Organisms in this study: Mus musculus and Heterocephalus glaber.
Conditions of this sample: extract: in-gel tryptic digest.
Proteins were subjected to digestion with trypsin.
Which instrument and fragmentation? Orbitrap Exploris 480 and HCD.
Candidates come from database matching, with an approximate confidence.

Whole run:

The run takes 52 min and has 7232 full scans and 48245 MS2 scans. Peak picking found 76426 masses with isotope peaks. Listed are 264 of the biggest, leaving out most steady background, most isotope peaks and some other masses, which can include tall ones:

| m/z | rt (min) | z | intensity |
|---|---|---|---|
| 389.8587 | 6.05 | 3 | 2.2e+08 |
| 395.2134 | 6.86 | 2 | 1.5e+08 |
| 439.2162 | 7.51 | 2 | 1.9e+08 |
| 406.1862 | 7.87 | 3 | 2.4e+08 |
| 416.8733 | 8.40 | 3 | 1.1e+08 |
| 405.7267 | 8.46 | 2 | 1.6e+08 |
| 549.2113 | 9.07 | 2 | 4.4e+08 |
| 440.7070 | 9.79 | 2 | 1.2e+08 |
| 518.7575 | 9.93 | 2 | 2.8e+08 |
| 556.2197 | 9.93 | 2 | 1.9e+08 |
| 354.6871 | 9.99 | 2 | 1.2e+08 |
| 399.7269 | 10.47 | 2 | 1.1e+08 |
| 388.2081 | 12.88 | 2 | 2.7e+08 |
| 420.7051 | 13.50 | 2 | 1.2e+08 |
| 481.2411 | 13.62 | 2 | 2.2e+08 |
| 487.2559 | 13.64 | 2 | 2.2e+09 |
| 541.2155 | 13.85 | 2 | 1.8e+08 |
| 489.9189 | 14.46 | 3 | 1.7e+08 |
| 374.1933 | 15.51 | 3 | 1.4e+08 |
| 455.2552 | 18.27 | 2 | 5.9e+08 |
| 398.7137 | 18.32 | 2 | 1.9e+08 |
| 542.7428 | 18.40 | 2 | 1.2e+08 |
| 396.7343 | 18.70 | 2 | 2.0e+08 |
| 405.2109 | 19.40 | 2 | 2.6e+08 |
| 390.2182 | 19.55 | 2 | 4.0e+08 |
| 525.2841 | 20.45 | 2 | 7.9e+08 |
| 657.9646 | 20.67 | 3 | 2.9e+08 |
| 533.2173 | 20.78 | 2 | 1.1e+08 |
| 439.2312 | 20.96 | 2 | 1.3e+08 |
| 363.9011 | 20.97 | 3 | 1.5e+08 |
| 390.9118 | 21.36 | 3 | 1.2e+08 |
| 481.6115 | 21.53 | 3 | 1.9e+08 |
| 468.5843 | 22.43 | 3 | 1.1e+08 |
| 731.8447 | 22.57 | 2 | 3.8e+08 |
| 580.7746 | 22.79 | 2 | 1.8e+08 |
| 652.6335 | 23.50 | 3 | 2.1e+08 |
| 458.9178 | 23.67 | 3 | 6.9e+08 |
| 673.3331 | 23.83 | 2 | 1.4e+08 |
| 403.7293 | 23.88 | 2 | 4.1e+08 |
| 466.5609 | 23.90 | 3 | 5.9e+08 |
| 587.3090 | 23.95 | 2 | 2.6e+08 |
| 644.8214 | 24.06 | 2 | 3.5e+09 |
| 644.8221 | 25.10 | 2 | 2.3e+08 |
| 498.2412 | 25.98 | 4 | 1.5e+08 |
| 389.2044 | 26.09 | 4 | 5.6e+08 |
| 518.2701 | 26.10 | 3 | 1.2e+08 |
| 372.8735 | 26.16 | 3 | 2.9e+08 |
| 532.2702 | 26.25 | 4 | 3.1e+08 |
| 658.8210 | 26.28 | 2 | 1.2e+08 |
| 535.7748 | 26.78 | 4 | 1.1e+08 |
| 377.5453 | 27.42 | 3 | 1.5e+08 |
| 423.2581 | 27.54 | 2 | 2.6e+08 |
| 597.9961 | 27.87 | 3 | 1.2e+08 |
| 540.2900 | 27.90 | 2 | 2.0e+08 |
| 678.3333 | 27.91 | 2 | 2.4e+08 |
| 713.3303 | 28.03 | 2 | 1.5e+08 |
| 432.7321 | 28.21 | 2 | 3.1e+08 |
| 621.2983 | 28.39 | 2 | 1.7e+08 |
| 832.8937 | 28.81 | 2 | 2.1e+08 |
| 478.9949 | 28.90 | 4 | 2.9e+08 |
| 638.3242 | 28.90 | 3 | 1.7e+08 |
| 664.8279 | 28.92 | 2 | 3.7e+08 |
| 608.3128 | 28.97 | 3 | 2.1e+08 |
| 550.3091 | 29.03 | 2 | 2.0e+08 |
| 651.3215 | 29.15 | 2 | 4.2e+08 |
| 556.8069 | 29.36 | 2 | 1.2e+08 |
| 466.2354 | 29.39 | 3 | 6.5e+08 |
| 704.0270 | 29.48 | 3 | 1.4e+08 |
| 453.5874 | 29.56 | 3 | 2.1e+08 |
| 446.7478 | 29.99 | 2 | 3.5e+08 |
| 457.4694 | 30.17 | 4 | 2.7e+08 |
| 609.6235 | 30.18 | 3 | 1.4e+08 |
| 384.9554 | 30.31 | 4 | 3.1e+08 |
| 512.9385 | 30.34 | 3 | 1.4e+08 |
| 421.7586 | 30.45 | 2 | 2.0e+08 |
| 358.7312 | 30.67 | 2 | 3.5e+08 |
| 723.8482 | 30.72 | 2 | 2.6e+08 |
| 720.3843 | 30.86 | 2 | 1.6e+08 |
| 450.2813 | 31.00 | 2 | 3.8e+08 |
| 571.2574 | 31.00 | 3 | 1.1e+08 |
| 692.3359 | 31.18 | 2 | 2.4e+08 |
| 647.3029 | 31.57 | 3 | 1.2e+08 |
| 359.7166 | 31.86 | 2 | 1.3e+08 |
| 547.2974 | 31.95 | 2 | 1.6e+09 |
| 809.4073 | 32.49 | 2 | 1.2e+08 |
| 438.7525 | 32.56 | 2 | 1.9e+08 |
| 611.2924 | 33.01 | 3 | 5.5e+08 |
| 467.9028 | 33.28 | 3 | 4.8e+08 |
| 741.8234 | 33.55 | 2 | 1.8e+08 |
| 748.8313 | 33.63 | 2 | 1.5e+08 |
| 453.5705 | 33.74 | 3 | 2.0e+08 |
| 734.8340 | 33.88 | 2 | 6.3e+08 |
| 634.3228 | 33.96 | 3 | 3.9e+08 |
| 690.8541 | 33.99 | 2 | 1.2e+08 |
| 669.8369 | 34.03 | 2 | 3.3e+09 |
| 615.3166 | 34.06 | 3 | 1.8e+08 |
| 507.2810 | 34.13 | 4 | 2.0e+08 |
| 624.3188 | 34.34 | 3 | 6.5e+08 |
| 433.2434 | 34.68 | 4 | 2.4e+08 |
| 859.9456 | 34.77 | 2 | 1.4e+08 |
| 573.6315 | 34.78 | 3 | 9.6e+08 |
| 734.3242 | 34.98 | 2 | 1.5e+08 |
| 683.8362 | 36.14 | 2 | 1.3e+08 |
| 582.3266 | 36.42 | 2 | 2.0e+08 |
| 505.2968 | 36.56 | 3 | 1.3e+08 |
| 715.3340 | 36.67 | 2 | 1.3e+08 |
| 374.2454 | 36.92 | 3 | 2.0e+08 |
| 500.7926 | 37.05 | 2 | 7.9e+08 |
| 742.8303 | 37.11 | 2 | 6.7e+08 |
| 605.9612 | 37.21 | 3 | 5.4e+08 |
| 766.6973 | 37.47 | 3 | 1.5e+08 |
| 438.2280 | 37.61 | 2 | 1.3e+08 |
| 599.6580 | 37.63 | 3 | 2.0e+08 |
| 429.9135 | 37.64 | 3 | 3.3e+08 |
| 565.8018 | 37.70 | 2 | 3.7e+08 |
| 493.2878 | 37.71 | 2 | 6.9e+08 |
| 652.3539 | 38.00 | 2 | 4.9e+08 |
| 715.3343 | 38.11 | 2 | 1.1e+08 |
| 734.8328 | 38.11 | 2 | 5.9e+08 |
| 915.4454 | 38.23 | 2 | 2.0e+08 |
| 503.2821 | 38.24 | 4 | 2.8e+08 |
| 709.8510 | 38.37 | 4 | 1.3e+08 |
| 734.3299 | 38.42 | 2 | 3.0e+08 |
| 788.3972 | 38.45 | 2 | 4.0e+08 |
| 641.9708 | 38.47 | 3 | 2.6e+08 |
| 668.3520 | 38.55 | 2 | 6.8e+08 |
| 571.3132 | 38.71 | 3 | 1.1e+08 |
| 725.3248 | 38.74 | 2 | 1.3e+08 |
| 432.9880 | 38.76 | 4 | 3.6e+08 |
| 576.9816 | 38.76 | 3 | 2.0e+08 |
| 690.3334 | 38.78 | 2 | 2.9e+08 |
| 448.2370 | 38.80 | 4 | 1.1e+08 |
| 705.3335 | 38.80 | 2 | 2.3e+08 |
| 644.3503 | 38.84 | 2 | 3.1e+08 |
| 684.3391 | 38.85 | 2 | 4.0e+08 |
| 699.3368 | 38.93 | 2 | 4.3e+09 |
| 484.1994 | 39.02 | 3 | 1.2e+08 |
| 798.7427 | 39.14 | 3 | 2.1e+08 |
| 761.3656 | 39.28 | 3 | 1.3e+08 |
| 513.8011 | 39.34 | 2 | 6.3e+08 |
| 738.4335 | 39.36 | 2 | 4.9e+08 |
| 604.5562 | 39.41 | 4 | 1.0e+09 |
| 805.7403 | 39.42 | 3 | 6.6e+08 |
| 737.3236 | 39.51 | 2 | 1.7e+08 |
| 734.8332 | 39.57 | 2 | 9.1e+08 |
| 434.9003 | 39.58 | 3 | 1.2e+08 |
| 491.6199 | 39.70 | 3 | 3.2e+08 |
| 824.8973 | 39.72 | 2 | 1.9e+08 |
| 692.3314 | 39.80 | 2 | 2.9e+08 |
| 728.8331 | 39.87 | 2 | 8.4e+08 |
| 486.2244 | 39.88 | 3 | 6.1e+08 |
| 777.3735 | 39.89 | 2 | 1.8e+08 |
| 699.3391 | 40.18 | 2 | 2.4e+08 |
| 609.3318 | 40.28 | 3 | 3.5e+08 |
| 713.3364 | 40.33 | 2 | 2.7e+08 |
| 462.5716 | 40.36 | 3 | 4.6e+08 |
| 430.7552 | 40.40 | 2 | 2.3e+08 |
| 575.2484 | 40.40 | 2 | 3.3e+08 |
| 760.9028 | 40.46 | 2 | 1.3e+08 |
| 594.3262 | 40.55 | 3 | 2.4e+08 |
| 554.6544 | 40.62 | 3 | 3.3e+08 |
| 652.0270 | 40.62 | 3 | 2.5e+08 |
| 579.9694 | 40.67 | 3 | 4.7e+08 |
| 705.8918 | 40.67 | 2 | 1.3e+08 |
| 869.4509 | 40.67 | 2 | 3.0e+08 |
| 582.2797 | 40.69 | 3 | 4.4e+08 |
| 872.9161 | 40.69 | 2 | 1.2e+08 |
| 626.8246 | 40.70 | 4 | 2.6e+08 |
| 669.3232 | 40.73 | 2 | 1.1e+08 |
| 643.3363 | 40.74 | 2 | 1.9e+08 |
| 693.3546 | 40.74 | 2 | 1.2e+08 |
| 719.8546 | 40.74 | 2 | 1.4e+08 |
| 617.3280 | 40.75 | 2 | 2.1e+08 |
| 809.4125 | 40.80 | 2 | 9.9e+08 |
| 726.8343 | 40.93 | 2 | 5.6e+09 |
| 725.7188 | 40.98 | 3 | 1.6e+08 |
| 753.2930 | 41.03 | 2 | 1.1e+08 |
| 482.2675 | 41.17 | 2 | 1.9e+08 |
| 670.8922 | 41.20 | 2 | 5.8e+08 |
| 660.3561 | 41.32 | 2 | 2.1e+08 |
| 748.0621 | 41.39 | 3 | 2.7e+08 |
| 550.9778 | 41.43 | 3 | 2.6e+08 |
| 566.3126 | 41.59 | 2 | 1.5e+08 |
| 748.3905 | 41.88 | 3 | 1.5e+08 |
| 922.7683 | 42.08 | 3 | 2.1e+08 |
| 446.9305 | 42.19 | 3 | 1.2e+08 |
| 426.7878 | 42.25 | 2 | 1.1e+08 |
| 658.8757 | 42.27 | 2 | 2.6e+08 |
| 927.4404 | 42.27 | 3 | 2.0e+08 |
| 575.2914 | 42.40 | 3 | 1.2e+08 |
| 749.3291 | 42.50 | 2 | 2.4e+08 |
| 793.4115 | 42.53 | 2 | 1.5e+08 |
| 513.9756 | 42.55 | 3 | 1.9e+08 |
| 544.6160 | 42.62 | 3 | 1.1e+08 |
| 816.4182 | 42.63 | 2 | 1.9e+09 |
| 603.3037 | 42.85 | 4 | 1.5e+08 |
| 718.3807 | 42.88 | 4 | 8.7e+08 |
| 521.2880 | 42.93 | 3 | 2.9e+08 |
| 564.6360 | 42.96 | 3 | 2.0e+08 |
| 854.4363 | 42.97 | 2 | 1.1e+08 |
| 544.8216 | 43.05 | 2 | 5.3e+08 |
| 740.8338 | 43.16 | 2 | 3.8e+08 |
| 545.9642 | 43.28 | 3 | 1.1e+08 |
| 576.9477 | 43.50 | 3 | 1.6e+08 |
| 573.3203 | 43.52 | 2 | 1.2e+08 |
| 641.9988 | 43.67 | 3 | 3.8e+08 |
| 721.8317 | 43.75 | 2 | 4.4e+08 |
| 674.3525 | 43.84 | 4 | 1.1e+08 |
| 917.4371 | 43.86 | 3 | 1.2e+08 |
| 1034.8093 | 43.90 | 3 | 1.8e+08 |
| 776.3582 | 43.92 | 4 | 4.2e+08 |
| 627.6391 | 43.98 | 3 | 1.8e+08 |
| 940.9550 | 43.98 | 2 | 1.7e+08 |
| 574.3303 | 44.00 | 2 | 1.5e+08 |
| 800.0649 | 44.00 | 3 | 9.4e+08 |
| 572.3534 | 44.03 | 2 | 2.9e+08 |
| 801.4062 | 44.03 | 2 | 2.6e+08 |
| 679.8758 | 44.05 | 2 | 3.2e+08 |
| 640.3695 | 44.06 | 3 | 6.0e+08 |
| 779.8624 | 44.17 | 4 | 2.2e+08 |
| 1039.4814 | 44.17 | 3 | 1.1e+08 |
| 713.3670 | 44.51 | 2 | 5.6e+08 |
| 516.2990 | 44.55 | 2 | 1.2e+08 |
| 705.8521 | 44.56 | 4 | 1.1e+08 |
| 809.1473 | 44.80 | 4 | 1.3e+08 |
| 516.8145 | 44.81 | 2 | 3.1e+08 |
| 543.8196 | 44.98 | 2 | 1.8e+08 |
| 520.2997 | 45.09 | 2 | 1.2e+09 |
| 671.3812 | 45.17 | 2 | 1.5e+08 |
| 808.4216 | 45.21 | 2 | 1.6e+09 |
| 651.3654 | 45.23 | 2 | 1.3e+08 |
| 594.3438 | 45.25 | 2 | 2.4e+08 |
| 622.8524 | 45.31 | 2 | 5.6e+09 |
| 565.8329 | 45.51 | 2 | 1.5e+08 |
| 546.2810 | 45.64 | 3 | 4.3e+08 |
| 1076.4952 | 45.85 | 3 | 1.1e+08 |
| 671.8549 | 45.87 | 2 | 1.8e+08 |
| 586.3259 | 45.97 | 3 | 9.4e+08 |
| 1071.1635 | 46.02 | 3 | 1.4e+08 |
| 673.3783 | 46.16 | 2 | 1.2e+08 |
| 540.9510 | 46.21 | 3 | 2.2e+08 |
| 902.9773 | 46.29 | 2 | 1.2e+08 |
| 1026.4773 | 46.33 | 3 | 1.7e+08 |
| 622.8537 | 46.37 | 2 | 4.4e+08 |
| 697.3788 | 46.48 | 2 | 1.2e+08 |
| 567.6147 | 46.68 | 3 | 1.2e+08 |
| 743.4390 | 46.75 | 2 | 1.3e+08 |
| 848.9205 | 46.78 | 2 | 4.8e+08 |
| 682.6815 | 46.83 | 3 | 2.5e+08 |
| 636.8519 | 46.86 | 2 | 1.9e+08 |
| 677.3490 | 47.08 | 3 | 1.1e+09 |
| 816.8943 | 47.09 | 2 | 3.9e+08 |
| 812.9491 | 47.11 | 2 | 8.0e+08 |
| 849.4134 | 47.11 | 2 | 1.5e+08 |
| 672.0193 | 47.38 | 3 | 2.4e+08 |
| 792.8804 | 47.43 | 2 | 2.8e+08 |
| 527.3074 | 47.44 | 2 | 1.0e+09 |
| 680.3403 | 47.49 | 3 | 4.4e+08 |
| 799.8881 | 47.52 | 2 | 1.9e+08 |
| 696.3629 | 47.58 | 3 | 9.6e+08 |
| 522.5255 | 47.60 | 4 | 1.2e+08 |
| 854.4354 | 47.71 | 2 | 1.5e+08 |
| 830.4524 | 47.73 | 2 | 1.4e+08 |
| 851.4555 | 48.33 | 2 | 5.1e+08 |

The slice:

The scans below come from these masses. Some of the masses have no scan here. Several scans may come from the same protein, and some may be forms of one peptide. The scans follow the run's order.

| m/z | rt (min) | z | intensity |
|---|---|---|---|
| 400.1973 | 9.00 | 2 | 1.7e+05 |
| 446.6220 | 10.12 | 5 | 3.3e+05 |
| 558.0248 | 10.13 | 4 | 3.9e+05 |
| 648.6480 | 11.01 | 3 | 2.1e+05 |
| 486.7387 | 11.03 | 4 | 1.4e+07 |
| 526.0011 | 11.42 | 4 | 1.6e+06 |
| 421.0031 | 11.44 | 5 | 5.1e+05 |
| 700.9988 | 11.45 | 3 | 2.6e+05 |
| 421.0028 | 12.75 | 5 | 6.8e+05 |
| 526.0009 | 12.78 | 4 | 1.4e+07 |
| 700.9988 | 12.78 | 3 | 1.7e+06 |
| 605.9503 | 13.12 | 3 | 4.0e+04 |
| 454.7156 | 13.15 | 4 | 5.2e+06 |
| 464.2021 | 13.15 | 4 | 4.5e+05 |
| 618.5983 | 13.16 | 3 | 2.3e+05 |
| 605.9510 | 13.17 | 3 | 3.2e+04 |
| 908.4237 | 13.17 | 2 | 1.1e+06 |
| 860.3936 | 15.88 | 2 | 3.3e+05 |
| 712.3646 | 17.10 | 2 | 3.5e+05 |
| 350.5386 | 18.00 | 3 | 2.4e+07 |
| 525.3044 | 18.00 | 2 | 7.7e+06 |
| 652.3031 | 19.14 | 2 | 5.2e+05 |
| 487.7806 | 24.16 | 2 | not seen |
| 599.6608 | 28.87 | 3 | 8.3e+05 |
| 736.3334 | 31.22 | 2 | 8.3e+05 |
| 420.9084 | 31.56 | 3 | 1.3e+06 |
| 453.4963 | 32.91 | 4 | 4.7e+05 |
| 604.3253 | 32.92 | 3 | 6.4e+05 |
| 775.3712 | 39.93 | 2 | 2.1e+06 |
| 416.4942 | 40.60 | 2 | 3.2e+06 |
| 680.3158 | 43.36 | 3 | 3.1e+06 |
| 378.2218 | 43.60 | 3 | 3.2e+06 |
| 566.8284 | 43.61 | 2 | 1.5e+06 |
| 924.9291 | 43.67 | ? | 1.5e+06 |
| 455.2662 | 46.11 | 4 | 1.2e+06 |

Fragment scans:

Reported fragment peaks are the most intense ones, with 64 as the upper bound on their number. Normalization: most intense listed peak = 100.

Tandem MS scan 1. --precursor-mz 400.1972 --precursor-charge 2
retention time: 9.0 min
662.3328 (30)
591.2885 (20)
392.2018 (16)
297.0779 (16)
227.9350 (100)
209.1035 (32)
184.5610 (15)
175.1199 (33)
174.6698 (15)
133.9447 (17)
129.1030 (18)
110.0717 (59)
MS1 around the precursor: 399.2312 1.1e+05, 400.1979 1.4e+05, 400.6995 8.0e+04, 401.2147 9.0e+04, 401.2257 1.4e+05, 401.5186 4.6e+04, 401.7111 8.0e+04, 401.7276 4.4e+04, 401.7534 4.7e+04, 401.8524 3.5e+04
ID: HATPMSR [70%]
Protein: Prominin-1 isoform X1 (Prom1, A0AAX6T543, Heterocephalus glaber), if the peptide is right
Peak annotations: H immonium (110.0717) | y1 (175.1199) | b2 (209.1035) | y5 (591.2885) | y6 (662.3328)

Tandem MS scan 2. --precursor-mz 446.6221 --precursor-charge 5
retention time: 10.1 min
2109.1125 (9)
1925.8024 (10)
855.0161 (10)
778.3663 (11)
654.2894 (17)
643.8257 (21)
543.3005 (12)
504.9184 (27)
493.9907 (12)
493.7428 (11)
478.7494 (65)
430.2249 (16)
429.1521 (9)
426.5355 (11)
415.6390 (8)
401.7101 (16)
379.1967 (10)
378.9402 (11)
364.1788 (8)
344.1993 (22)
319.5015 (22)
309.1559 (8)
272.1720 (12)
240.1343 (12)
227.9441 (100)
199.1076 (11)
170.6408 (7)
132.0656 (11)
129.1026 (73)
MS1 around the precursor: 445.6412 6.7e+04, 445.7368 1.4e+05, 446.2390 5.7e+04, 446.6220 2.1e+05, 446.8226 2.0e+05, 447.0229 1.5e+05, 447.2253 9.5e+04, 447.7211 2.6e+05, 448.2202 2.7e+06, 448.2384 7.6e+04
ID: KESDEKPESDKPGDNIRER [90%]
Protein: Succinyl-CoA:3-ketoacid-coenzyme A transferase (GW7_19761, G5C4R0, Heterocephalus glaber)
Peak annotations: b2-H2O (240.1343) | y8+++ (319.5015) | y5++ (344.1993) | y6++ (401.7101) | y7++ (430.2249) | y8++ (478.7494) | y13+++ (504.9184) | y11++ (643.8257)

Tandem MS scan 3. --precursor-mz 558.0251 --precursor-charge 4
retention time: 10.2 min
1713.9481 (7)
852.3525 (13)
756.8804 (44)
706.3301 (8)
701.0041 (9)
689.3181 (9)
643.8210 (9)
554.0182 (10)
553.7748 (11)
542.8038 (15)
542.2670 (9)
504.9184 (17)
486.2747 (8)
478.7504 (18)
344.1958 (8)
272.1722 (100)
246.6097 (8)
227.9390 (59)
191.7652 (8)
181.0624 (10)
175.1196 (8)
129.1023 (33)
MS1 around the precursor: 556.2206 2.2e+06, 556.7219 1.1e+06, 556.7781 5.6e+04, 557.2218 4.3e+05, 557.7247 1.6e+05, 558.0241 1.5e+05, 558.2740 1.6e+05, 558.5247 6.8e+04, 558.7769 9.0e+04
The same neutral mass as scan 2, in a different charge state and at about the same time. Shared peaks include that scan's y5++, y8++, y11++ and y13+++.
ID: KESDEKPESDKPGDNIRER [90%]
Protein: Succinyl-CoA:3-ketoacid-coenzyme A transferase (GW7_19761, G5C4R0, Heterocephalus glaber)
Peak annotations: y1 (175.1196) | y5++ (344.1958) | y8++ (478.7504) | y13+++ (504.9184) | y9++ (542.8038) | prec-NH3++++ (553.7748) | y11++ (643.8210) | y18+++ (701.0041) | y13++ (756.8804)

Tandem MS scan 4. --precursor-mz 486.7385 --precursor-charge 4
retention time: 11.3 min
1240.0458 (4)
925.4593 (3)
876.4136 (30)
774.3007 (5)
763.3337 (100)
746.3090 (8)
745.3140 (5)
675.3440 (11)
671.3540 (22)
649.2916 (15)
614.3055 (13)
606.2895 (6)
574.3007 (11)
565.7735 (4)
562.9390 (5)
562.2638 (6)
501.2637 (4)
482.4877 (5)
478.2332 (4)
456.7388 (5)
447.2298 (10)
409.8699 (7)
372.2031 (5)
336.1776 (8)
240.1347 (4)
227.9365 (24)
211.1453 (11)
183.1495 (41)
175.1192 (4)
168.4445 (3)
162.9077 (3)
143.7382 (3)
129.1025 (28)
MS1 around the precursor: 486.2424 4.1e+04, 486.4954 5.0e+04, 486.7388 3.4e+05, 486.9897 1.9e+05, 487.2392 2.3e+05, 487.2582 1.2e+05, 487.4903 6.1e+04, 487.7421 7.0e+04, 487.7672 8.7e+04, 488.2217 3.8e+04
Relative to scan 3, the neutral mass is about 285.15 Da lighter. Shared peaks include that scan's y1. Moved by the same mass, divided by the ion's charge: scan 3's y8++ to 336.1776 (y6++ here), y13++ to 614.3055 (y11++ here), y13+++ to 409.8699 (y11+++ here).
ID: KESDEKPESDKPGDNIR [90%]
Protein: Succinyl-CoA:3-ketoacid-coenzyme A transferase (GW7_19761, G5C4R0, Heterocephalus glaber)
Peak annotations: y1 (175.1192) | b2-H2O (240.1347) | y6++ (336.1776) | y11+++ (409.8699) | prec-NH3++++ (482.4877) | y9++ (501.2637) | y15+++ (562.9390) | y10++ (565.7735) | y5 (574.3007) | y11++ (614.3055) | y6 (671.3540) | b14-NH3++ (763.3337) | b16-H2O++ (876.4136)

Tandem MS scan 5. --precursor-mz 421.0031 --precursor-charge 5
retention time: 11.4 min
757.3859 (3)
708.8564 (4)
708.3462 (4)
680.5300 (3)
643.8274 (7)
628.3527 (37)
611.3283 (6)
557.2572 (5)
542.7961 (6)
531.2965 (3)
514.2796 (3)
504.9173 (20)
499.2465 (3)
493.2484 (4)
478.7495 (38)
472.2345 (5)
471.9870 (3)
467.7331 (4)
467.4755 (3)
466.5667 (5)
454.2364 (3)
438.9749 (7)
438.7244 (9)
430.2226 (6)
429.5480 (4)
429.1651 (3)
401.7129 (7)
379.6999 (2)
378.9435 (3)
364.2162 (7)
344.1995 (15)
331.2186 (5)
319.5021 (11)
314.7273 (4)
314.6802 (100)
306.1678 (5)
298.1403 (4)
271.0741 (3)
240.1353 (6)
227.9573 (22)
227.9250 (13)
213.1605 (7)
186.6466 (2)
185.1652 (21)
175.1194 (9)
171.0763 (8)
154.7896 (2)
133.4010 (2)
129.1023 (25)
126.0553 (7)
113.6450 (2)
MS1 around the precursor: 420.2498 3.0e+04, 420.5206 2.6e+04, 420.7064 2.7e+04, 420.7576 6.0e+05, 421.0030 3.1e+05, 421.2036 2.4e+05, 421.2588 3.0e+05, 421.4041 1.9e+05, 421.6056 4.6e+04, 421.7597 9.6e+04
Against scan 3, the neutral mass is about 128.09 Da lighter. Recurring here: that scan's y1, y5++, y8++, y9++, y11++ and y13+++.
ID: ESDEKPESDKPGDNIRER [99%]
Protein: Succinyl-CoA:3-ketoacid-coenzyme A transferase (GW7_19761, G5C4R0, Heterocephalus glaber)
Peak annotations: y1 (175.1194) | y8+++ (319.5021) | y5++ (344.1995) | y6++ (401.7129) | internal PESD (429.1651) | y11+++ (429.5480) | y7++ (430.2226) | y8++ (478.7495) | y13+++ (504.9173) | y9++ (542.7961) | internal PESDK (557.2572) | y11++ (643.8274) | y12++ (708.3462)

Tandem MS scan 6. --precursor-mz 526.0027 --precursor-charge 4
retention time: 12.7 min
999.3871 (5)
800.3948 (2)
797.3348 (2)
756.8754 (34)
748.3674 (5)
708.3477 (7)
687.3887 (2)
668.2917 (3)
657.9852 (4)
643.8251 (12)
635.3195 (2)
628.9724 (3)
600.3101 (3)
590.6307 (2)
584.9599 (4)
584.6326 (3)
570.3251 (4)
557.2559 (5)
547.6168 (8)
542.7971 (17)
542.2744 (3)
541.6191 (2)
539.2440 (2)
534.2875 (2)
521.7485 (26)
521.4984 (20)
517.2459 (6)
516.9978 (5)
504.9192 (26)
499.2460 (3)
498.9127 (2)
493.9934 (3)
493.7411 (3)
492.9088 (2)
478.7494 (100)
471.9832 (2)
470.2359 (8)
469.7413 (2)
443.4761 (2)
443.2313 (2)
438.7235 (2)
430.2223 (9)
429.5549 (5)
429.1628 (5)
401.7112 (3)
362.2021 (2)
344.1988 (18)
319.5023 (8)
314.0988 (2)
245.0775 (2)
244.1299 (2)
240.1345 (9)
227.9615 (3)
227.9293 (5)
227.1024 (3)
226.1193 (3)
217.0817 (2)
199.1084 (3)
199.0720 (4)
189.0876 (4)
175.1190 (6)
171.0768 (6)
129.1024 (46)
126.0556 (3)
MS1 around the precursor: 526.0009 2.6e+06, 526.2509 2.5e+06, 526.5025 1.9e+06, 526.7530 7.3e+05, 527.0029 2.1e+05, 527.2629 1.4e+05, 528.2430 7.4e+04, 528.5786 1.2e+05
Same neutral mass as scan 5, at another charge. Shared peaks include that scan's y7++, y8++, y8+++, y9++, y11++, y11+++, y12++ and y13+++.
ID: ESDEKPESDKPGDNIRER [99%]
Protein: Succinyl-CoA:3-ketoacid-coenzyme A transferase (GW7_19761, G5C4R0, Heterocephalus glaber)
Peak annotations: y1 (175.1190) | a2 (189.0876) | b2-H2O (199.0720) | internal PE-CO (199.1084) | b2 (217.0817) | internal PE (227.1024) | internal DK (244.1299) | internal DE (245.0775) | b3-H2O (314.0988) | y8+++ (319.5023) | y5++ (344.1988) | y9+++ (362.2021) | y6++ (401.7112) | internal PESD (429.1628) | y11+++ (429.5549) | y7++ (430.2223) | y3-NH3 (443.2313) | y8-H2O++ (469.7413) | y8-NH3++ (470.2359) | y16++++ (471.9832) | y8++ (478.7494) | y17++++ (493.7411) | y17++++ iso1 (493.9934) | y13+++ (504.9192) | prec-H2O++++ (521.4984) | prec-NH3++++ (521.7485) | y9-NH3++ (534.2875) | y9++ (542.7971) | y14+++ (547.6168) | internal PESDK (557.2559) | y15+++ (590.6307) | y10++ (600.3101) | y16+++ (628.9724) | y11-NH3++ (635.3195) | y11++ (643.8251) | y17+++ (657.9852) | b6-H2O (668.2917) | y5 (687.3887) | y12++ (708.3477) | y13-NH3++ (748.3674) | y13++ (756.8754) | b7-H2O (797.3348) | b9-H2O (999.3871)

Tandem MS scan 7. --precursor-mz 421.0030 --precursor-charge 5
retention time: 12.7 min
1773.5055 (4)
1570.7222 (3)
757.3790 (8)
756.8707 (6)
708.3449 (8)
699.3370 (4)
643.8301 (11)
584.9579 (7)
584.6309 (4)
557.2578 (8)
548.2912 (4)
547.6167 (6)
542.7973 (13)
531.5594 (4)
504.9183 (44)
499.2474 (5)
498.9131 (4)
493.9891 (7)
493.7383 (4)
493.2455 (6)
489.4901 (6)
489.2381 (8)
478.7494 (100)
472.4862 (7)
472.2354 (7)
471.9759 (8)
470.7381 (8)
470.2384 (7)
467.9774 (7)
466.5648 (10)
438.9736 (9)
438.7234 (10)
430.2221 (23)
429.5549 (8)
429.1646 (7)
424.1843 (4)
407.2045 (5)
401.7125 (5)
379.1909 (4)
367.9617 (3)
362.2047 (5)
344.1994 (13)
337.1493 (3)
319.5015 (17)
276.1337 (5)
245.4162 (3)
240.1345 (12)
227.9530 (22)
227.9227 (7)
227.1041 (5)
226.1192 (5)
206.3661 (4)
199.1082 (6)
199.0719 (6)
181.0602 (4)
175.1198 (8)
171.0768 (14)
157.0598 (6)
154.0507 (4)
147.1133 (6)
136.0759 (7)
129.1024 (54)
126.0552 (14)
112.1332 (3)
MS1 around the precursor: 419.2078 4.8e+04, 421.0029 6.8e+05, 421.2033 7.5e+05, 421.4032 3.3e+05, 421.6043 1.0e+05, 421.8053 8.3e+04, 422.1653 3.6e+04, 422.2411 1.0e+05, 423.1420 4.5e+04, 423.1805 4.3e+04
The same precursor as scan 5. The peaks in common include that scan's y7++, y8++, y8+++, y9++, y11++, y11+++, y12++ and y13+++.
ID: ESDEKPESDKPGDNIRER [99%]
Protein: Succinyl-CoA:3-ketoacid-coenzyme A transferase (GW7_19761, G5C4R0, Heterocephalus glaber)
Peak annotations: y1 (175.1198) | b2-H2O (199.0719) | internal PE-CO (199.1082) | internal PE (227.1041) | y8+++ (319.5015) | y5++ (344.1994) | y9+++ (362.2047) | y6++ (401.7125) | internal PESD (429.1646) | y11+++ (429.5549) | y7++ (430.2221) | y8-NH3++ (470.2384) | y8++ (478.7494) | y13+++ (504.9183) | y9++ (542.7973) | y14+++ (547.6167) | internal PESDK (557.2578) | y11++ (643.8301) | y12-H2O++ (699.3370) | y12++ (708.3449) | y13++ (756.8707) | y13++ iso1 (757.3790)

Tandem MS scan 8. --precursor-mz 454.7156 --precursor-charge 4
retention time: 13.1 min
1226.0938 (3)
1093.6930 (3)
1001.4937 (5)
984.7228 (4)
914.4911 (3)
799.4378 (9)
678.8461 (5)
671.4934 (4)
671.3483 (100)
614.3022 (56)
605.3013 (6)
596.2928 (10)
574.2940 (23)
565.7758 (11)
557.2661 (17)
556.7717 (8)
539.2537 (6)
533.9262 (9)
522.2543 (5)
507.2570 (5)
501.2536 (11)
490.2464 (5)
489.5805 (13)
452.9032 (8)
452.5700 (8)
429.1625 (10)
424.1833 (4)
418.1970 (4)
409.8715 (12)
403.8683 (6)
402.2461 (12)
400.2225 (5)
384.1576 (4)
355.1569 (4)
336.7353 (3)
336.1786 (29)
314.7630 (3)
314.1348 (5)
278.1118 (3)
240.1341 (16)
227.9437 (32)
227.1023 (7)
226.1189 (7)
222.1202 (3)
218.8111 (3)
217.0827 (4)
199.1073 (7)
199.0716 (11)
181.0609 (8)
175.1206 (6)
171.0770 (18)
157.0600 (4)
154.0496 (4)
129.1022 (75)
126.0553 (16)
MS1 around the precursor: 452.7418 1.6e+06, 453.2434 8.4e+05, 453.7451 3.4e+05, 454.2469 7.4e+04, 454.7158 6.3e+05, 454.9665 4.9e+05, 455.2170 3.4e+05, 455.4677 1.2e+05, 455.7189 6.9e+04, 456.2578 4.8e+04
Relative to scan 4, this peptide measures about 128.09 Da lighter. Recurring here: that scan's y1, y5, y6, y6++, y9++, y10++, y11++ and y11+++.
ID: ESDEKPESDKPGDNIR [99%]
Protein: Succinyl-CoA:3-ketoacid-coenzyme A transferase (GW7_19761, G5C4R0, Heterocephalus glaber)
Peak annotations: y1 (175.1206) | b2-H2O (199.0716) | internal PE-CO (199.1073) | b2 (217.0827) | internal PE (227.1023) | internal PES (314.1348) | y6++ (336.1786) | y7++ (400.2225) | y3 (402.2461) | y11+++ (409.8715) | internal PESD (429.1625) | y12+++ (452.5700) | y12+++ iso1 (452.9032) | y9++ (501.2536) | y14+++ (533.9262) | y10-H2O++ (556.7717) | y5-NH3 (557.2661) | y10++ (565.7758) | y5 (574.2940) | y11-H2O++ (605.3013) | y11++ (614.3022) | y6 (671.3483) | y7 (799.4378) | y9 (1001.4937)

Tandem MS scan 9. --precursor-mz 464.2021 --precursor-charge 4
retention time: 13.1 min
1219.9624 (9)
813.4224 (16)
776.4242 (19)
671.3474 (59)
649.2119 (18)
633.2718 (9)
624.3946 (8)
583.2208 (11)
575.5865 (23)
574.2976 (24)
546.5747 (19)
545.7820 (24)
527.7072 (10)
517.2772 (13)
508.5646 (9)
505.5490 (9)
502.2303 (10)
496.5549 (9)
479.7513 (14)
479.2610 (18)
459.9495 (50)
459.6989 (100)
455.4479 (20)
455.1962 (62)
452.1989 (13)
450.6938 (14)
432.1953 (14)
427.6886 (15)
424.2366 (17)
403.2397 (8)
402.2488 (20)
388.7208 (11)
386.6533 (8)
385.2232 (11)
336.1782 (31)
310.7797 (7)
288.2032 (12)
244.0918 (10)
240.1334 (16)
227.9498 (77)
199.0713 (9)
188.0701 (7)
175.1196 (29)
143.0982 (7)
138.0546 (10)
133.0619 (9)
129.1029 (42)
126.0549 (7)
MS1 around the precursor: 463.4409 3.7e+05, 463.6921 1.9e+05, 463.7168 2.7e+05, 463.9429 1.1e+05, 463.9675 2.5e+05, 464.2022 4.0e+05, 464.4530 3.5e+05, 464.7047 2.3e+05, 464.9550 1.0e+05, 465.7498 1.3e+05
Relative to scan 8, the neutral mass is about 37.95 Da heavier. Recurring here: scan 8's y1, y3, y5, y6 and y6++. Shifted by that mass, divided by the ion's charge: scan 8's y11++ to 633.2718, y14+++ to 546.5747.
ID: ESDEKPESDKPGDNIR + a calcium ion in place of two protons (+37.947 Da) (site open) [90%]
Protein: Succinyl-CoA:3-ketoacid-coenzyme A transferase (GW7_19761, G5C4R0, Heterocephalus glaber)
Peak annotations: y1 (175.1196) | b2-H2O (199.0713) | y2 (288.2032) | y6++ (336.1782) | y3-NH3 (385.2232) | y3 (402.2488) | prec-H2O++++ (459.6989) | prec-NH3++++ (459.9495) | y4 (517.2772) | y14+++ (546.5747) | y5 (574.2976) | y15+++ (575.5865) | b10-H2O++ (583.2208) | y11++ (633.2718) | y6 (671.3474)

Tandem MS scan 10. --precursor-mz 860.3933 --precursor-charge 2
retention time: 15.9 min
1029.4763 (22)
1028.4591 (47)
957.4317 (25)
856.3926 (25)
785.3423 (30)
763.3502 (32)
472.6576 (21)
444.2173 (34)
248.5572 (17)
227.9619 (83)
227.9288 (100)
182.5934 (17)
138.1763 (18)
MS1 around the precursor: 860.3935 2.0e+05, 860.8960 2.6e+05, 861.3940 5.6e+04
ID: SREAPEDATAGTGTQAAS [90%]
Protein: Dihydropyrimidinase isoform X2 (Dpys, A0AAX6TCQ7, Heterocephalus glaber)
Peak annotations: b4 (444.2173) | y9 (763.3502) | b7 (785.3423) | b8 (856.3926) | b9 (957.4317) | b10 (1028.4591)

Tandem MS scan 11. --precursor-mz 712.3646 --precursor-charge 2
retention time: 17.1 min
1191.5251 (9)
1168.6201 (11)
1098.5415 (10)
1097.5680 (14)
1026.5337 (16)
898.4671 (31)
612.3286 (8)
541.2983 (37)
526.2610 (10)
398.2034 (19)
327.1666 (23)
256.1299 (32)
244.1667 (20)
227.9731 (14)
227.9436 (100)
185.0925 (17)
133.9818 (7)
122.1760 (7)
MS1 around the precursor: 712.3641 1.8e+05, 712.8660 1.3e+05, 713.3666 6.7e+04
ID: SPAAAQGSAAAPAEPK [99%]
Protein: Ubiquilin-2 (GW7_11020, G5C131, Heterocephalus glaber)
Peak annotations: b2 (185.0925) | y2 (244.1667) | b3 (256.1299) | b4 (327.1666) | b5 (398.2034) | b6 (526.2610) | y5 (541.2983) | y6 (612.3286) | y10 (898.4671) | y11 (1026.5337) | y12 (1097.5680)

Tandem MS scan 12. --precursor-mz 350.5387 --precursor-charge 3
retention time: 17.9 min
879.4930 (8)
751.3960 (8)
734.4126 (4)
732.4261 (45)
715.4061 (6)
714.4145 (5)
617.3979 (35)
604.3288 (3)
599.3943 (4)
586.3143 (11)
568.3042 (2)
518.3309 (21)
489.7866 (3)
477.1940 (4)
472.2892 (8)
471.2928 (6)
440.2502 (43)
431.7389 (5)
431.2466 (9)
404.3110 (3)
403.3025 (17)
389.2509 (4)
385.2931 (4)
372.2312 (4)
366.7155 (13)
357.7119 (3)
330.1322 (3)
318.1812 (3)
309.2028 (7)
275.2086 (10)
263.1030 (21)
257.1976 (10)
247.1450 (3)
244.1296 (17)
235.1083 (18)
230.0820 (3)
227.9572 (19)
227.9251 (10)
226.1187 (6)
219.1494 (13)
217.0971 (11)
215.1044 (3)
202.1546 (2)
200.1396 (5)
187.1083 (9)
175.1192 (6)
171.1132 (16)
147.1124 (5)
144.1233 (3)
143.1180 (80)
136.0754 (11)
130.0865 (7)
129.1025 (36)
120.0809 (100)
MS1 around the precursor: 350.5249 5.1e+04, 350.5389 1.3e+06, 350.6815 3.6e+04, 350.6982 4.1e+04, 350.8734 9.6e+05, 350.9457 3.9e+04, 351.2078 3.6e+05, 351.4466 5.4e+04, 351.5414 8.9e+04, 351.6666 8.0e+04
ID: AVFDVDKKK [99%]
Protein: Succinyl-CoA:3-ketoacid-coenzyme A transferase (GW7_19761, G5C4R0, Heterocephalus glaber)
Peak annotations: F immonium (120.0809) | y1-H2O (129.1025) | y1-NH3 (130.0865) | a2 (143.1180) | a2 iso1 (144.1233) | y1 (147.1124) | b2 (171.1132) | internal DV-CO (187.1083) | y3++ (202.1546) | internal DV (215.1044) | internal VF-CO (219.1494) | internal FD-CO (235.1083) | internal DK (244.1296) | internal VF (247.1450) | y2-H2O (257.1976) | internal FD (263.1030) | y2 (275.2086) | y5++ (309.2028) | b3 (318.1812) | internal DVD (330.1322) | y6-H2O++ (357.7119) | y6++ (366.7155) | y3-H2O (385.2931) | y3 (403.3025) | y7-H2O++ (431.2466) | y7-NH3++ (431.7389) | y7++ (440.2502) | internal VDKK (471.2928) | y8++ (489.7866) | y4 (518.3309) | y5-H2O (599.3943) | y5 (617.3979) | y6-H2O (714.4145) | y6-NH3 (715.4061) | y6 (732.4261) | y7 (879.4930)

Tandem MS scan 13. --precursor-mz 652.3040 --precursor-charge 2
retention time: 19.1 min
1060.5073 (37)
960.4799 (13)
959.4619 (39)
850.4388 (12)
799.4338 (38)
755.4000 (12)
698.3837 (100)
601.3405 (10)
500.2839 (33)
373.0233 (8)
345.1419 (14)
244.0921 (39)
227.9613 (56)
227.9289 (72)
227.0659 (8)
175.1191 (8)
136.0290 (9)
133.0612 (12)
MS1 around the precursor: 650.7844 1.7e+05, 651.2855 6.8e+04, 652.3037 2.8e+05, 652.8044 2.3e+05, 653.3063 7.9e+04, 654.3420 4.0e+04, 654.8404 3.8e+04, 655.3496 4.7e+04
ID: DQTC(cam)TPTPVER [99%]
Protein: Dihydropyrimidinase isoform X2 (Dpys, A0AAX6TCQ7, Heterocephalus glaber)
Peak annotations: y1 (175.1191) | b2-NH3 (227.0659) | b2 (244.0921) | b3 (345.1419) | y4 (500.2839) | y5 (601.3405) | y6 (698.3837) | y7 (799.4338) | y8 (959.4619) | y9 (1060.5073)

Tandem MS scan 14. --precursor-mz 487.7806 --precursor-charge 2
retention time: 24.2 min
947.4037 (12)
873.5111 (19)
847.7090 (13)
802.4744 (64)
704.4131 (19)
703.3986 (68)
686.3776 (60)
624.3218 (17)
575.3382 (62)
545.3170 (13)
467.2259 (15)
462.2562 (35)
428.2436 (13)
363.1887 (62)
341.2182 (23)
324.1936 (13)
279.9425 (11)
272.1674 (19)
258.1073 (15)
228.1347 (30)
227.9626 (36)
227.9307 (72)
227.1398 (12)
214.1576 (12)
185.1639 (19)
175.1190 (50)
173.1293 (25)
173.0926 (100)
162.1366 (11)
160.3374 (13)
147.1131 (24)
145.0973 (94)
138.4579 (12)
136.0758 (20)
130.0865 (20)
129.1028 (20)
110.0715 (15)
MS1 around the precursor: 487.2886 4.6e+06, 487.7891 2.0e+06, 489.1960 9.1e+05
ID: TAVQIVSEK [99%]
Protein: Glutamyl-tRNA(Gln) amidotransferase subunit B, mitochondrial (GATB, G5BMJ2, Heterocephalus glaber)
Peak annotations: y1-H2O (129.1028) | y1-NH3 (130.0865) | a2 (145.0973) | y1 (147.1131) | b2 (173.0926) | internal VQ (228.1347) | internal VQI (341.2182) | y3 (363.1887) | y4 (462.2562) | y5 (575.3382) | y6-NH3 (686.3776) | y6 (703.3986) | y7 (802.4744) | y8 (873.5111)

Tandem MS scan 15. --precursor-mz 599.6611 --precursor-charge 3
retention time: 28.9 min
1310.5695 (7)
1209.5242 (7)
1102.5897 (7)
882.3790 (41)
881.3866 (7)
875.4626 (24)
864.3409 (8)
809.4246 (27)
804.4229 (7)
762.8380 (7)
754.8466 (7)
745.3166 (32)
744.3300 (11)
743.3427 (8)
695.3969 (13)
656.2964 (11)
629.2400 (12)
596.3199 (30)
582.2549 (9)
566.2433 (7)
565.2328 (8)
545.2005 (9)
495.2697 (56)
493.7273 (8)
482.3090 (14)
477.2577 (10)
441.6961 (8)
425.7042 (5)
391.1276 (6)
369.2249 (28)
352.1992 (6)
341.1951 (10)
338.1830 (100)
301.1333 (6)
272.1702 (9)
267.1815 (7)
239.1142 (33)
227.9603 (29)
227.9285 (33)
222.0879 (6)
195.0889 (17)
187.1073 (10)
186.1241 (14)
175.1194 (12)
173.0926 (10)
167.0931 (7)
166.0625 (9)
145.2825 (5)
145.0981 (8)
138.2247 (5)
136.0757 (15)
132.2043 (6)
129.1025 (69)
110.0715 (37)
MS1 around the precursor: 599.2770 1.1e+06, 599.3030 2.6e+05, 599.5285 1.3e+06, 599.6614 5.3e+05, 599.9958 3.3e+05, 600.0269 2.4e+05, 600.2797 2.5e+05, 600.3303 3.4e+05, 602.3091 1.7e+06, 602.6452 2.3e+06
ID: GKVVYEAGALNVTPGHGK [90%]
Protein: Dihydropyrimidinase isoform X2 (Dpys, A0AAX6TCQ7, Heterocephalus glaber)
Peak annotations: H immonium (110.0715) | y1-H2O (129.1025) | Y immonium (136.0757) | b2 (186.1241) | y2-NH3 (187.1073) | b3-H2O (267.1815) | y3 (341.1951) | y5 (495.2697) | y6 (596.3199) | y7 (695.3969) | b8 (804.4229) | y8 (809.4246) | b9 (875.4626) | b11 (1102.5897)

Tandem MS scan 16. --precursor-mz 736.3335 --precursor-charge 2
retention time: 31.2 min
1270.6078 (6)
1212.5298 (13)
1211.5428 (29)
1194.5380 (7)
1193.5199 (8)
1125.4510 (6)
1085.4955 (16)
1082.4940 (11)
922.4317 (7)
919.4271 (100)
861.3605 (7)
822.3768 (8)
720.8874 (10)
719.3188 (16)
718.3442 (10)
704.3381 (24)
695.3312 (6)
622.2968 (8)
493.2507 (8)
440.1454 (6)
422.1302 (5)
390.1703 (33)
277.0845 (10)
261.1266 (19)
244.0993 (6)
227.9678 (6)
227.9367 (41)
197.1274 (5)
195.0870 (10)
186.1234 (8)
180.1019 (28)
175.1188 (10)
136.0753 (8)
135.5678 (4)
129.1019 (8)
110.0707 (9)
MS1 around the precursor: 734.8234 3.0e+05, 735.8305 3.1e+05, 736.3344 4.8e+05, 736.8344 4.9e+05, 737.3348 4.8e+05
ID: LM(ox)EYPAEENGFR [99%]
Protein: Autophagy protein 5 (Atg5, G5BMN2, Heterocephalus glaber)
Peak annotations: Y immonium (136.0753) | y1 (175.1188) | b2-CH4SO (197.1274) | b2 (261.1266) | internal M(ox)E (277.0845) | b3 (390.1703) | y4 (493.2507) | y5 (622.2968) | y7 (822.3768) | y8 (919.4271) | y9 (1082.4940) | y10-H2O (1193.5199) | y10 (1211.5428)

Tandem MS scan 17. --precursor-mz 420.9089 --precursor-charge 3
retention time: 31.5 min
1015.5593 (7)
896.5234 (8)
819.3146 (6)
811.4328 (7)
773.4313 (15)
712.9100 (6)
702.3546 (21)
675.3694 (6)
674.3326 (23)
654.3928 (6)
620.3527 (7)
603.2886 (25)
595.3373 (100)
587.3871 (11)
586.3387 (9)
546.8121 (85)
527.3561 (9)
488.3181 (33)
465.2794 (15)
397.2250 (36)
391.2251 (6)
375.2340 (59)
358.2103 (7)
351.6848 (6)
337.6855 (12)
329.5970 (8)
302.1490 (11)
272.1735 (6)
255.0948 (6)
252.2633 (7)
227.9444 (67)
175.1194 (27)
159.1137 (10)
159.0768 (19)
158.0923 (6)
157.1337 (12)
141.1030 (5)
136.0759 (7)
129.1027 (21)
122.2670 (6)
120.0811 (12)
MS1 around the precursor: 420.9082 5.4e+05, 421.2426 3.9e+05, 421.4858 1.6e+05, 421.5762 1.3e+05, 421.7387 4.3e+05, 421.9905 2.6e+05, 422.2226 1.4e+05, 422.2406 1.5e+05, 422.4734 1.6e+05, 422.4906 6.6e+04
ID: APYRGEVISLR [99%]
Protein: Dihydropyrimidinase isoform X2 (Dpys, A0AAX6TCQ7, Heterocephalus glaber)
Peak annotations: Y immonium (136.0759) | a2 (141.1030) | y1-NH3 (158.0923) | y1 (175.1194) | y3-NH3 (358.2103) | y3 (375.2340) | y10+++ (397.2250) | y8++ (465.2794) | y4 (488.3181) | y9++ (546.8121) | y10-H2O++ (586.3387) | y5 (587.3871) | y10++ (595.3373) | internal PYRGE (603.2886) | internal PYRGEV (702.3546)

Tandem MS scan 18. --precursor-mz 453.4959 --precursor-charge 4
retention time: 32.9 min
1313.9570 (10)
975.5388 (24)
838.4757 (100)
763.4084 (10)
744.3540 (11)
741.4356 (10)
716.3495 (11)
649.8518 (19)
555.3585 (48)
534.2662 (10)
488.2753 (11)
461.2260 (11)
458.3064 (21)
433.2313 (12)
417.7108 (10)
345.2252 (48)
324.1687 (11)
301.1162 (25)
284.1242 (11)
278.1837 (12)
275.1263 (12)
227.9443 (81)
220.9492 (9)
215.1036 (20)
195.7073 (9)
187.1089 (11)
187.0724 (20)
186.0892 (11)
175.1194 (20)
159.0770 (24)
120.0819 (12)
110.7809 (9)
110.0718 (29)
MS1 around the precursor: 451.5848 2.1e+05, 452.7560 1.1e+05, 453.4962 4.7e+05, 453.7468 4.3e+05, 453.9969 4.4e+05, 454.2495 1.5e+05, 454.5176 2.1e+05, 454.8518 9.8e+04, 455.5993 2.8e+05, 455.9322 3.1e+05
ID: VDANISVHHPGEPLGIR [99%]
Protein: Glutamyl-tRNA(Gln) amidotransferase subunit B, mitochondrial (GATB, G5BMJ2, Heterocephalus glaber)
Peak annotations: H immonium (110.0718) | internal DA-CO (159.0770) | y1 (175.1194) | internal AN (186.0892) | internal DA (187.0724) | a2 (187.1089) | b2 (215.1036) | internal HH (275.1263) | y5++ (278.1837) | internal PGE (284.1242) | internal DAN (301.1162) | internal SVH (324.1687) | y3 (345.2252) | y4 (458.3064) | internal SVHH (461.2260) | y9++ (488.2753) | y5 (555.3585) | y12++ (649.8518) | y7 (741.4356) | y14++ (763.4084) | y8 (838.4757) | y9 (975.5388)

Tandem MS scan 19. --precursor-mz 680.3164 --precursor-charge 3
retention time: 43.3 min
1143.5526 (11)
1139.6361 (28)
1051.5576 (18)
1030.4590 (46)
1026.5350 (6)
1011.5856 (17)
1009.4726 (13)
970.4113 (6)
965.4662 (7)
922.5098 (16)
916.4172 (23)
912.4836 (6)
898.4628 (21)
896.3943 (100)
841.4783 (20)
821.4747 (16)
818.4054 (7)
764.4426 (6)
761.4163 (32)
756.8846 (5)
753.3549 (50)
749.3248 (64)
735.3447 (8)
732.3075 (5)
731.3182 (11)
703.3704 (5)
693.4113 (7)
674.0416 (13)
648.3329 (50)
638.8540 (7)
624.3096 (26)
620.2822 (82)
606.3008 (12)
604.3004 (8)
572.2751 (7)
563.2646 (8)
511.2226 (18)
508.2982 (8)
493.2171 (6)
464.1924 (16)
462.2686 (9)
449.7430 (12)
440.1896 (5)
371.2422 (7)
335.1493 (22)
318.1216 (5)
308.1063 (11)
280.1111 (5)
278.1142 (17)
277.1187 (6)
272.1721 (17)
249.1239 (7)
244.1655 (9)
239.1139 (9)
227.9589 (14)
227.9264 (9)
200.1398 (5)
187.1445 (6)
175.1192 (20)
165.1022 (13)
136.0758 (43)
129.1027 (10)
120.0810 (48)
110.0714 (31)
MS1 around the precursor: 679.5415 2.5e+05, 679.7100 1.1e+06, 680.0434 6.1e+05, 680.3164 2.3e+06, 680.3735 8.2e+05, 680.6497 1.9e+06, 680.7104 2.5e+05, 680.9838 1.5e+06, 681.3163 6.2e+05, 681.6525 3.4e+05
ID: THNSALEYNIFEGVEC(cam)R [99%]
Protein: Dihydropyrimidinase-related protein 2 (Dpysl2, A0AAX6PD18, Heterocephalus glaber)
Peak annotations: H immonium (110.0714) | F immonium (120.0810) | Y immonium (136.0758) | y1 (175.1192) | b2 (239.1139) | internal FE-CO (249.1239) | internal FE (277.1187) | internal YN (278.1142) | y2-NH3 (318.1216) | y2 (335.1493) | b4 (440.1896) | y3 (464.1924) | b5-H2O (493.2171) | b5 (511.2226) | y4 (563.2646) | b10++ (572.2751) | b6-H2O (606.3008) | y5 (620.2822) | b6 (624.3096) | y6-H2O (731.3182) | b7-H2O (735.3447) | y6 (749.3248) | b7 (753.3549) | y7 (896.3943) | b8 (916.4172) | y8 (1009.4726) | b9 (1030.4590) | b10 (1143.5526)
Further peaks fit a co-eluting peptide: ETRLVLEVAQHLGESTVR, 3+, precursor 679.71. Ions: y4 (462.2686) | y6 (648.3329) | y7 (761.4163) | b7 (841.4783) | b9 (1011.5856) | y9 (1026.5350) | b10 (1139.6361)

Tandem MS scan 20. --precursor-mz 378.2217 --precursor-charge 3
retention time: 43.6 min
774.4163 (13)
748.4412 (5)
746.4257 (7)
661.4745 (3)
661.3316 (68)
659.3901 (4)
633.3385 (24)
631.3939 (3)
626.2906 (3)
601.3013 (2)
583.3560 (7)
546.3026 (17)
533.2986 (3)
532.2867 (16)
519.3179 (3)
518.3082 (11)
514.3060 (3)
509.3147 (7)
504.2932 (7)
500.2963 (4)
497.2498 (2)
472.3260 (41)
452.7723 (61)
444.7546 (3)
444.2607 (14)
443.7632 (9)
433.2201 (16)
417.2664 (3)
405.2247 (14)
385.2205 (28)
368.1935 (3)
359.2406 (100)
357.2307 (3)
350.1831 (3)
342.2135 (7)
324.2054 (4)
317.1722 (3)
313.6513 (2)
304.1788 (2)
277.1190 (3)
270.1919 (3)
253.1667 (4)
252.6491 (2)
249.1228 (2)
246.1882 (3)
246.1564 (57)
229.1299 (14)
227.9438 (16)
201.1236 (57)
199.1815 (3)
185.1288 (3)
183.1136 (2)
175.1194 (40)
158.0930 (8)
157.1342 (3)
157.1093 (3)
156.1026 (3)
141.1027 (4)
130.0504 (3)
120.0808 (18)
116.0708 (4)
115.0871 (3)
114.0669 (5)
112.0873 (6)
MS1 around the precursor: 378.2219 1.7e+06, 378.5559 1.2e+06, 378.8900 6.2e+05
ID: DIRFELLAR [99%]
Protein: 26S proteasome regulatory subunit 7 (Psmc2, P46471, Mus musculus)
Peak annotations: R-NH3 immonium (112.0873) | F immonium (120.0808) | y1-H2O (157.1093) | internal LA-CO (157.1342) | y1-NH3 (158.0930) | y1 (175.1194) | internal LA (185.1288) | a2 (201.1236) | y2-NH3 (229.1299) | y2 (246.1564) | internal FE-CO (249.1228) | internal IR (270.1919) | internal FE (277.1190) | internal RF (304.1788) | y3-NH3 (342.2135) | y3 (359.2406) | b3-NH3 (368.1935) | b3 (385.2205) | internal RFE (433.2201) | y7-H2O++ (443.7632) | y7++ (452.7723) | y4 (472.3260) | a4 (504.2932) | y8++ (509.3147) | b4 (532.2867) | internal IRFE (546.3026) | y5-H2O (583.3560) | a5 (633.3385) | b5 (661.3316) | a6 (746.4257) | y6 (748.4412) | b6 (774.4163)

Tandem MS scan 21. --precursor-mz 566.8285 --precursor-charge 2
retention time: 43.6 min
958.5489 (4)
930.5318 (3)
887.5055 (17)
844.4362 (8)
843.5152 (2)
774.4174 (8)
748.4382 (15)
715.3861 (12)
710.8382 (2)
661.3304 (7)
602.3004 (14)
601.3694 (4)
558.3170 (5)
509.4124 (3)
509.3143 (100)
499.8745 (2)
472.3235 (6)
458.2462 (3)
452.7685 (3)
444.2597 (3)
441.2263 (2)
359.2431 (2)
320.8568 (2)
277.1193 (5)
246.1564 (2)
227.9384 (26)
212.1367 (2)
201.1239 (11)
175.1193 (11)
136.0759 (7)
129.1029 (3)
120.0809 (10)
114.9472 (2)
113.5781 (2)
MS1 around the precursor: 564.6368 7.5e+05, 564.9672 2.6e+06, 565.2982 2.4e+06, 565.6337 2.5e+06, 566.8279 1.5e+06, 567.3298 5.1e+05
Same neutral mass as scan 20, at another charge and at about the same time. The peaks in common include that scan's b6, y1, y2, y3, y4, y6, y7++ and y8++.
ID: DIRFELLAR [99%]
Protein: 26S proteasome regulatory subunit 7 (Psmc2, P46471, Mus musculus)
Peak annotations: F immonium (120.0809) | y1 (175.1193) | a2 (201.1239) | y2 (246.1564) | internal FE (277.1193) | y3 (359.2431) | b7++ (444.2597) | y7++ (452.7685) | y4 (472.3235) | y8++ (509.3143) | prec-NH3++ (558.3170) | y5 (601.3694) | b5 (661.3304) | y6 (748.4382) | b6 (774.4174) | b7 (887.5055) | b8 (958.5489)

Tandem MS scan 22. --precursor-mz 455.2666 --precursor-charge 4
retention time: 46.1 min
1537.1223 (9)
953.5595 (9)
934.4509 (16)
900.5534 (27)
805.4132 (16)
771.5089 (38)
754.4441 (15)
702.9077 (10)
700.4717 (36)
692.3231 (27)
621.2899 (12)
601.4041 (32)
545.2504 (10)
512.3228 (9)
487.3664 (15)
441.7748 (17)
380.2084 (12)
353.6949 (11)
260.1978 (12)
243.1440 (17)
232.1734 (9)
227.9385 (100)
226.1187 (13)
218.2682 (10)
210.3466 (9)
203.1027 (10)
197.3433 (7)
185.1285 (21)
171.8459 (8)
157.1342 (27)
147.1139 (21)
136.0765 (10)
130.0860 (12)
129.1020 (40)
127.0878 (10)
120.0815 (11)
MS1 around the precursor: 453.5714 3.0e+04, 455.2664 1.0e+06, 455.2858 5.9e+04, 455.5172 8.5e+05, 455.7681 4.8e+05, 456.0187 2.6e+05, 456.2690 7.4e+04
ID: IATEKDFLEAVNKVIK [99%]
Protein: 26S proteasome regulatory subunit 7 (Psmc2, P46471, Mus musculus)
Peak annotations: F immonium (120.0815) | y1-H2O (129.1020) | y1-NH3 (130.0860) | y1 (147.1139) | a2 (157.1342) | b2 (185.1285) | internal NK (243.1440) | y2 (260.1978) | y8-H2O++ (441.7748) | y4 (487.3664) | y5 (601.4041) | y6 (700.4717) | y7 (771.5089) | b7 (805.4132) | y8 (900.5534)

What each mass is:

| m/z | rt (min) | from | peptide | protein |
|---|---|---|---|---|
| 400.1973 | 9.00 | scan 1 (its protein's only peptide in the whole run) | HATPMSR (uncertain) | Prom1, if the peptide is right (rests on one peptide) |
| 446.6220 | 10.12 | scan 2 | KESDEKPESDKPGDNIRER | Succinyl-CoA:3-ketoacid-coenzyme A transferase (G5C4R0) |
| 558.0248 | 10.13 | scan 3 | KESDEKPESDKPGDNIRER | Succinyl-CoA:3-ketoacid-coenzyme A transferase (G5C4R0) |
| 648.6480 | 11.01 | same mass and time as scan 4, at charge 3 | KESDEKPESDKPGDNIR | Succinyl-CoA:3-ketoacid-coenzyme A transferase (G5C4R0) |
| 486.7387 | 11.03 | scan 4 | KESDEKPESDKPGDNIR | Succinyl-CoA:3-ketoacid-coenzyme A transferase (G5C4R0) |
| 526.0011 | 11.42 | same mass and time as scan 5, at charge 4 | ESDEKPESDKPGDNIRER | Succinyl-CoA:3-ketoacid-coenzyme A transferase (G5C4R0) |
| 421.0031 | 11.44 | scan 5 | ESDEKPESDKPGDNIRER | Succinyl-CoA:3-ketoacid-coenzyme A transferase (G5C4R0) |
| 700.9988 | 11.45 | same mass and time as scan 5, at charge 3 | ESDEKPESDKPGDNIRER | Succinyl-CoA:3-ketoacid-coenzyme A transferase (G5C4R0) |
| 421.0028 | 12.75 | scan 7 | ESDEKPESDKPGDNIRER | Succinyl-CoA:3-ketoacid-coenzyme A transferase (G5C4R0) |
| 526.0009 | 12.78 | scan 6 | ESDEKPESDKPGDNIRER | Succinyl-CoA:3-ketoacid-coenzyme A transferase (G5C4R0) |
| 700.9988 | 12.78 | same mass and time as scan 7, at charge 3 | ESDEKPESDKPGDNIRER | Succinyl-CoA:3-ketoacid-coenzyme A transferase (G5C4R0) |
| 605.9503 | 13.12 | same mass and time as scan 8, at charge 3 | ESDEKPESDKPGDNIR | Succinyl-CoA:3-ketoacid-coenzyme A transferase (G5C4R0) |
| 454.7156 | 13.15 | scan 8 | ESDEKPESDKPGDNIR | Succinyl-CoA:3-ketoacid-coenzyme A transferase (G5C4R0) |
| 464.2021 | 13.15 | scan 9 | ESDEKPESDKPGDNIR and a calcium ion in place of two protons (+37.947 Da), position not fixed by the fragments | Succinyl-CoA:3-ketoacid-coenzyme A transferase (G5C4R0) |
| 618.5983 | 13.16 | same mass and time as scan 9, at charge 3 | ESDEKPESDKPGDNIR and a calcium ion in place of two protons (+37.947 Da), position not fixed by the fragments | Succinyl-CoA:3-ketoacid-coenzyme A transferase (G5C4R0) |
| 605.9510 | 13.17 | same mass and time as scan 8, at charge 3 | ESDEKPESDKPGDNIR | Succinyl-CoA:3-ketoacid-coenzyme A transferase (G5C4R0) |
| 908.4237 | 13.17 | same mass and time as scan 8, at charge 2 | ESDEKPESDKPGDNIR | Succinyl-CoA:3-ketoacid-coenzyme A transferase (G5C4R0) |
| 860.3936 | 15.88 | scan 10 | SREAPEDATAGTGTQAAS | Dpys |
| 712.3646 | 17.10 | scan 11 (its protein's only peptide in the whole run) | SPAAAQGSAAAPAEPK | Ubiquilin-2 (G5C131) (rests on one peptide) |
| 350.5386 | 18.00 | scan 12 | AVFDVDKKK | Succinyl-CoA:3-ketoacid-coenzyme A transferase (G5C4R0) |
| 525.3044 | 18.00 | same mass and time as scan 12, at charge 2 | AVFDVDKKK | Succinyl-CoA:3-ketoacid-coenzyme A transferase (G5C4R0) |
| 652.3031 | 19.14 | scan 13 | DQTC(cam)TPTPVER | Dpys |
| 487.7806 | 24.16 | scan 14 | TAVQIVSEK | GATB |
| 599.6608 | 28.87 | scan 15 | GKVVYEAGALNVTPGHGK | Dpys |
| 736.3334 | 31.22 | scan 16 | LM(ox)EYPAEENGFR | Atg5 |
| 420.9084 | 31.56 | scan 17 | APYRGEVISLR | Dpys |
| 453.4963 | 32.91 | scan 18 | VDANISVHHPGEPLGIR | GATB |
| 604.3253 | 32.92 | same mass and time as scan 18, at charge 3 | VDANISVHHPGEPLGIR | GATB |
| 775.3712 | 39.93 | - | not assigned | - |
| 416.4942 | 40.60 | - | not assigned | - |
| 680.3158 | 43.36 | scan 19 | THNSALEYNIFEGVEC(cam)R | Dpysl2 |
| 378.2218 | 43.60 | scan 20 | DIRFELLAR | Psmc2 |
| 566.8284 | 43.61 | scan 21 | DIRFELLAR | Psmc2 |
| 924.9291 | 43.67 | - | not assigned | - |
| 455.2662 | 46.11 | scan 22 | IATEKDFLEAVNKVIK | Psmc2 |

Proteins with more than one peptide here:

- Scans 2, 3, 4, 5, 6, 7, 8, 9 and 12: 5 peptides of Succinyl-CoA:3-ketoacid-coenzyme A transferase (GW7_19761, G5C4R0, Heterocephalus glaber). These scans cover residues 308-326 and 496-504 of its 542 residues.
- Scans 10, 13, 15 and 17: 4 peptides of Dihydropyrimidinase isoform X2 (Dpys, A0AAX6TCQ7, Heterocephalus glaber). These scans cover residues 437-454 and 473-512 of its 512 residues.
- Scans 14 and 18: 2 peptides of Glutamyl-tRNA(Gln) amidotransferase subunit B, mitochondrial (GATB, G5BMJ2, Heterocephalus glaber). These scans cover residues 327-343 and 549-557 of its 623 residues.
- Scans 20, 21 and 22: 2 peptides of 26S proteasome regulatory subunit 7 (Psmc2, P46471, Mus musculus). These scans cover residues 367-375 and 403-418 of its 433 residues.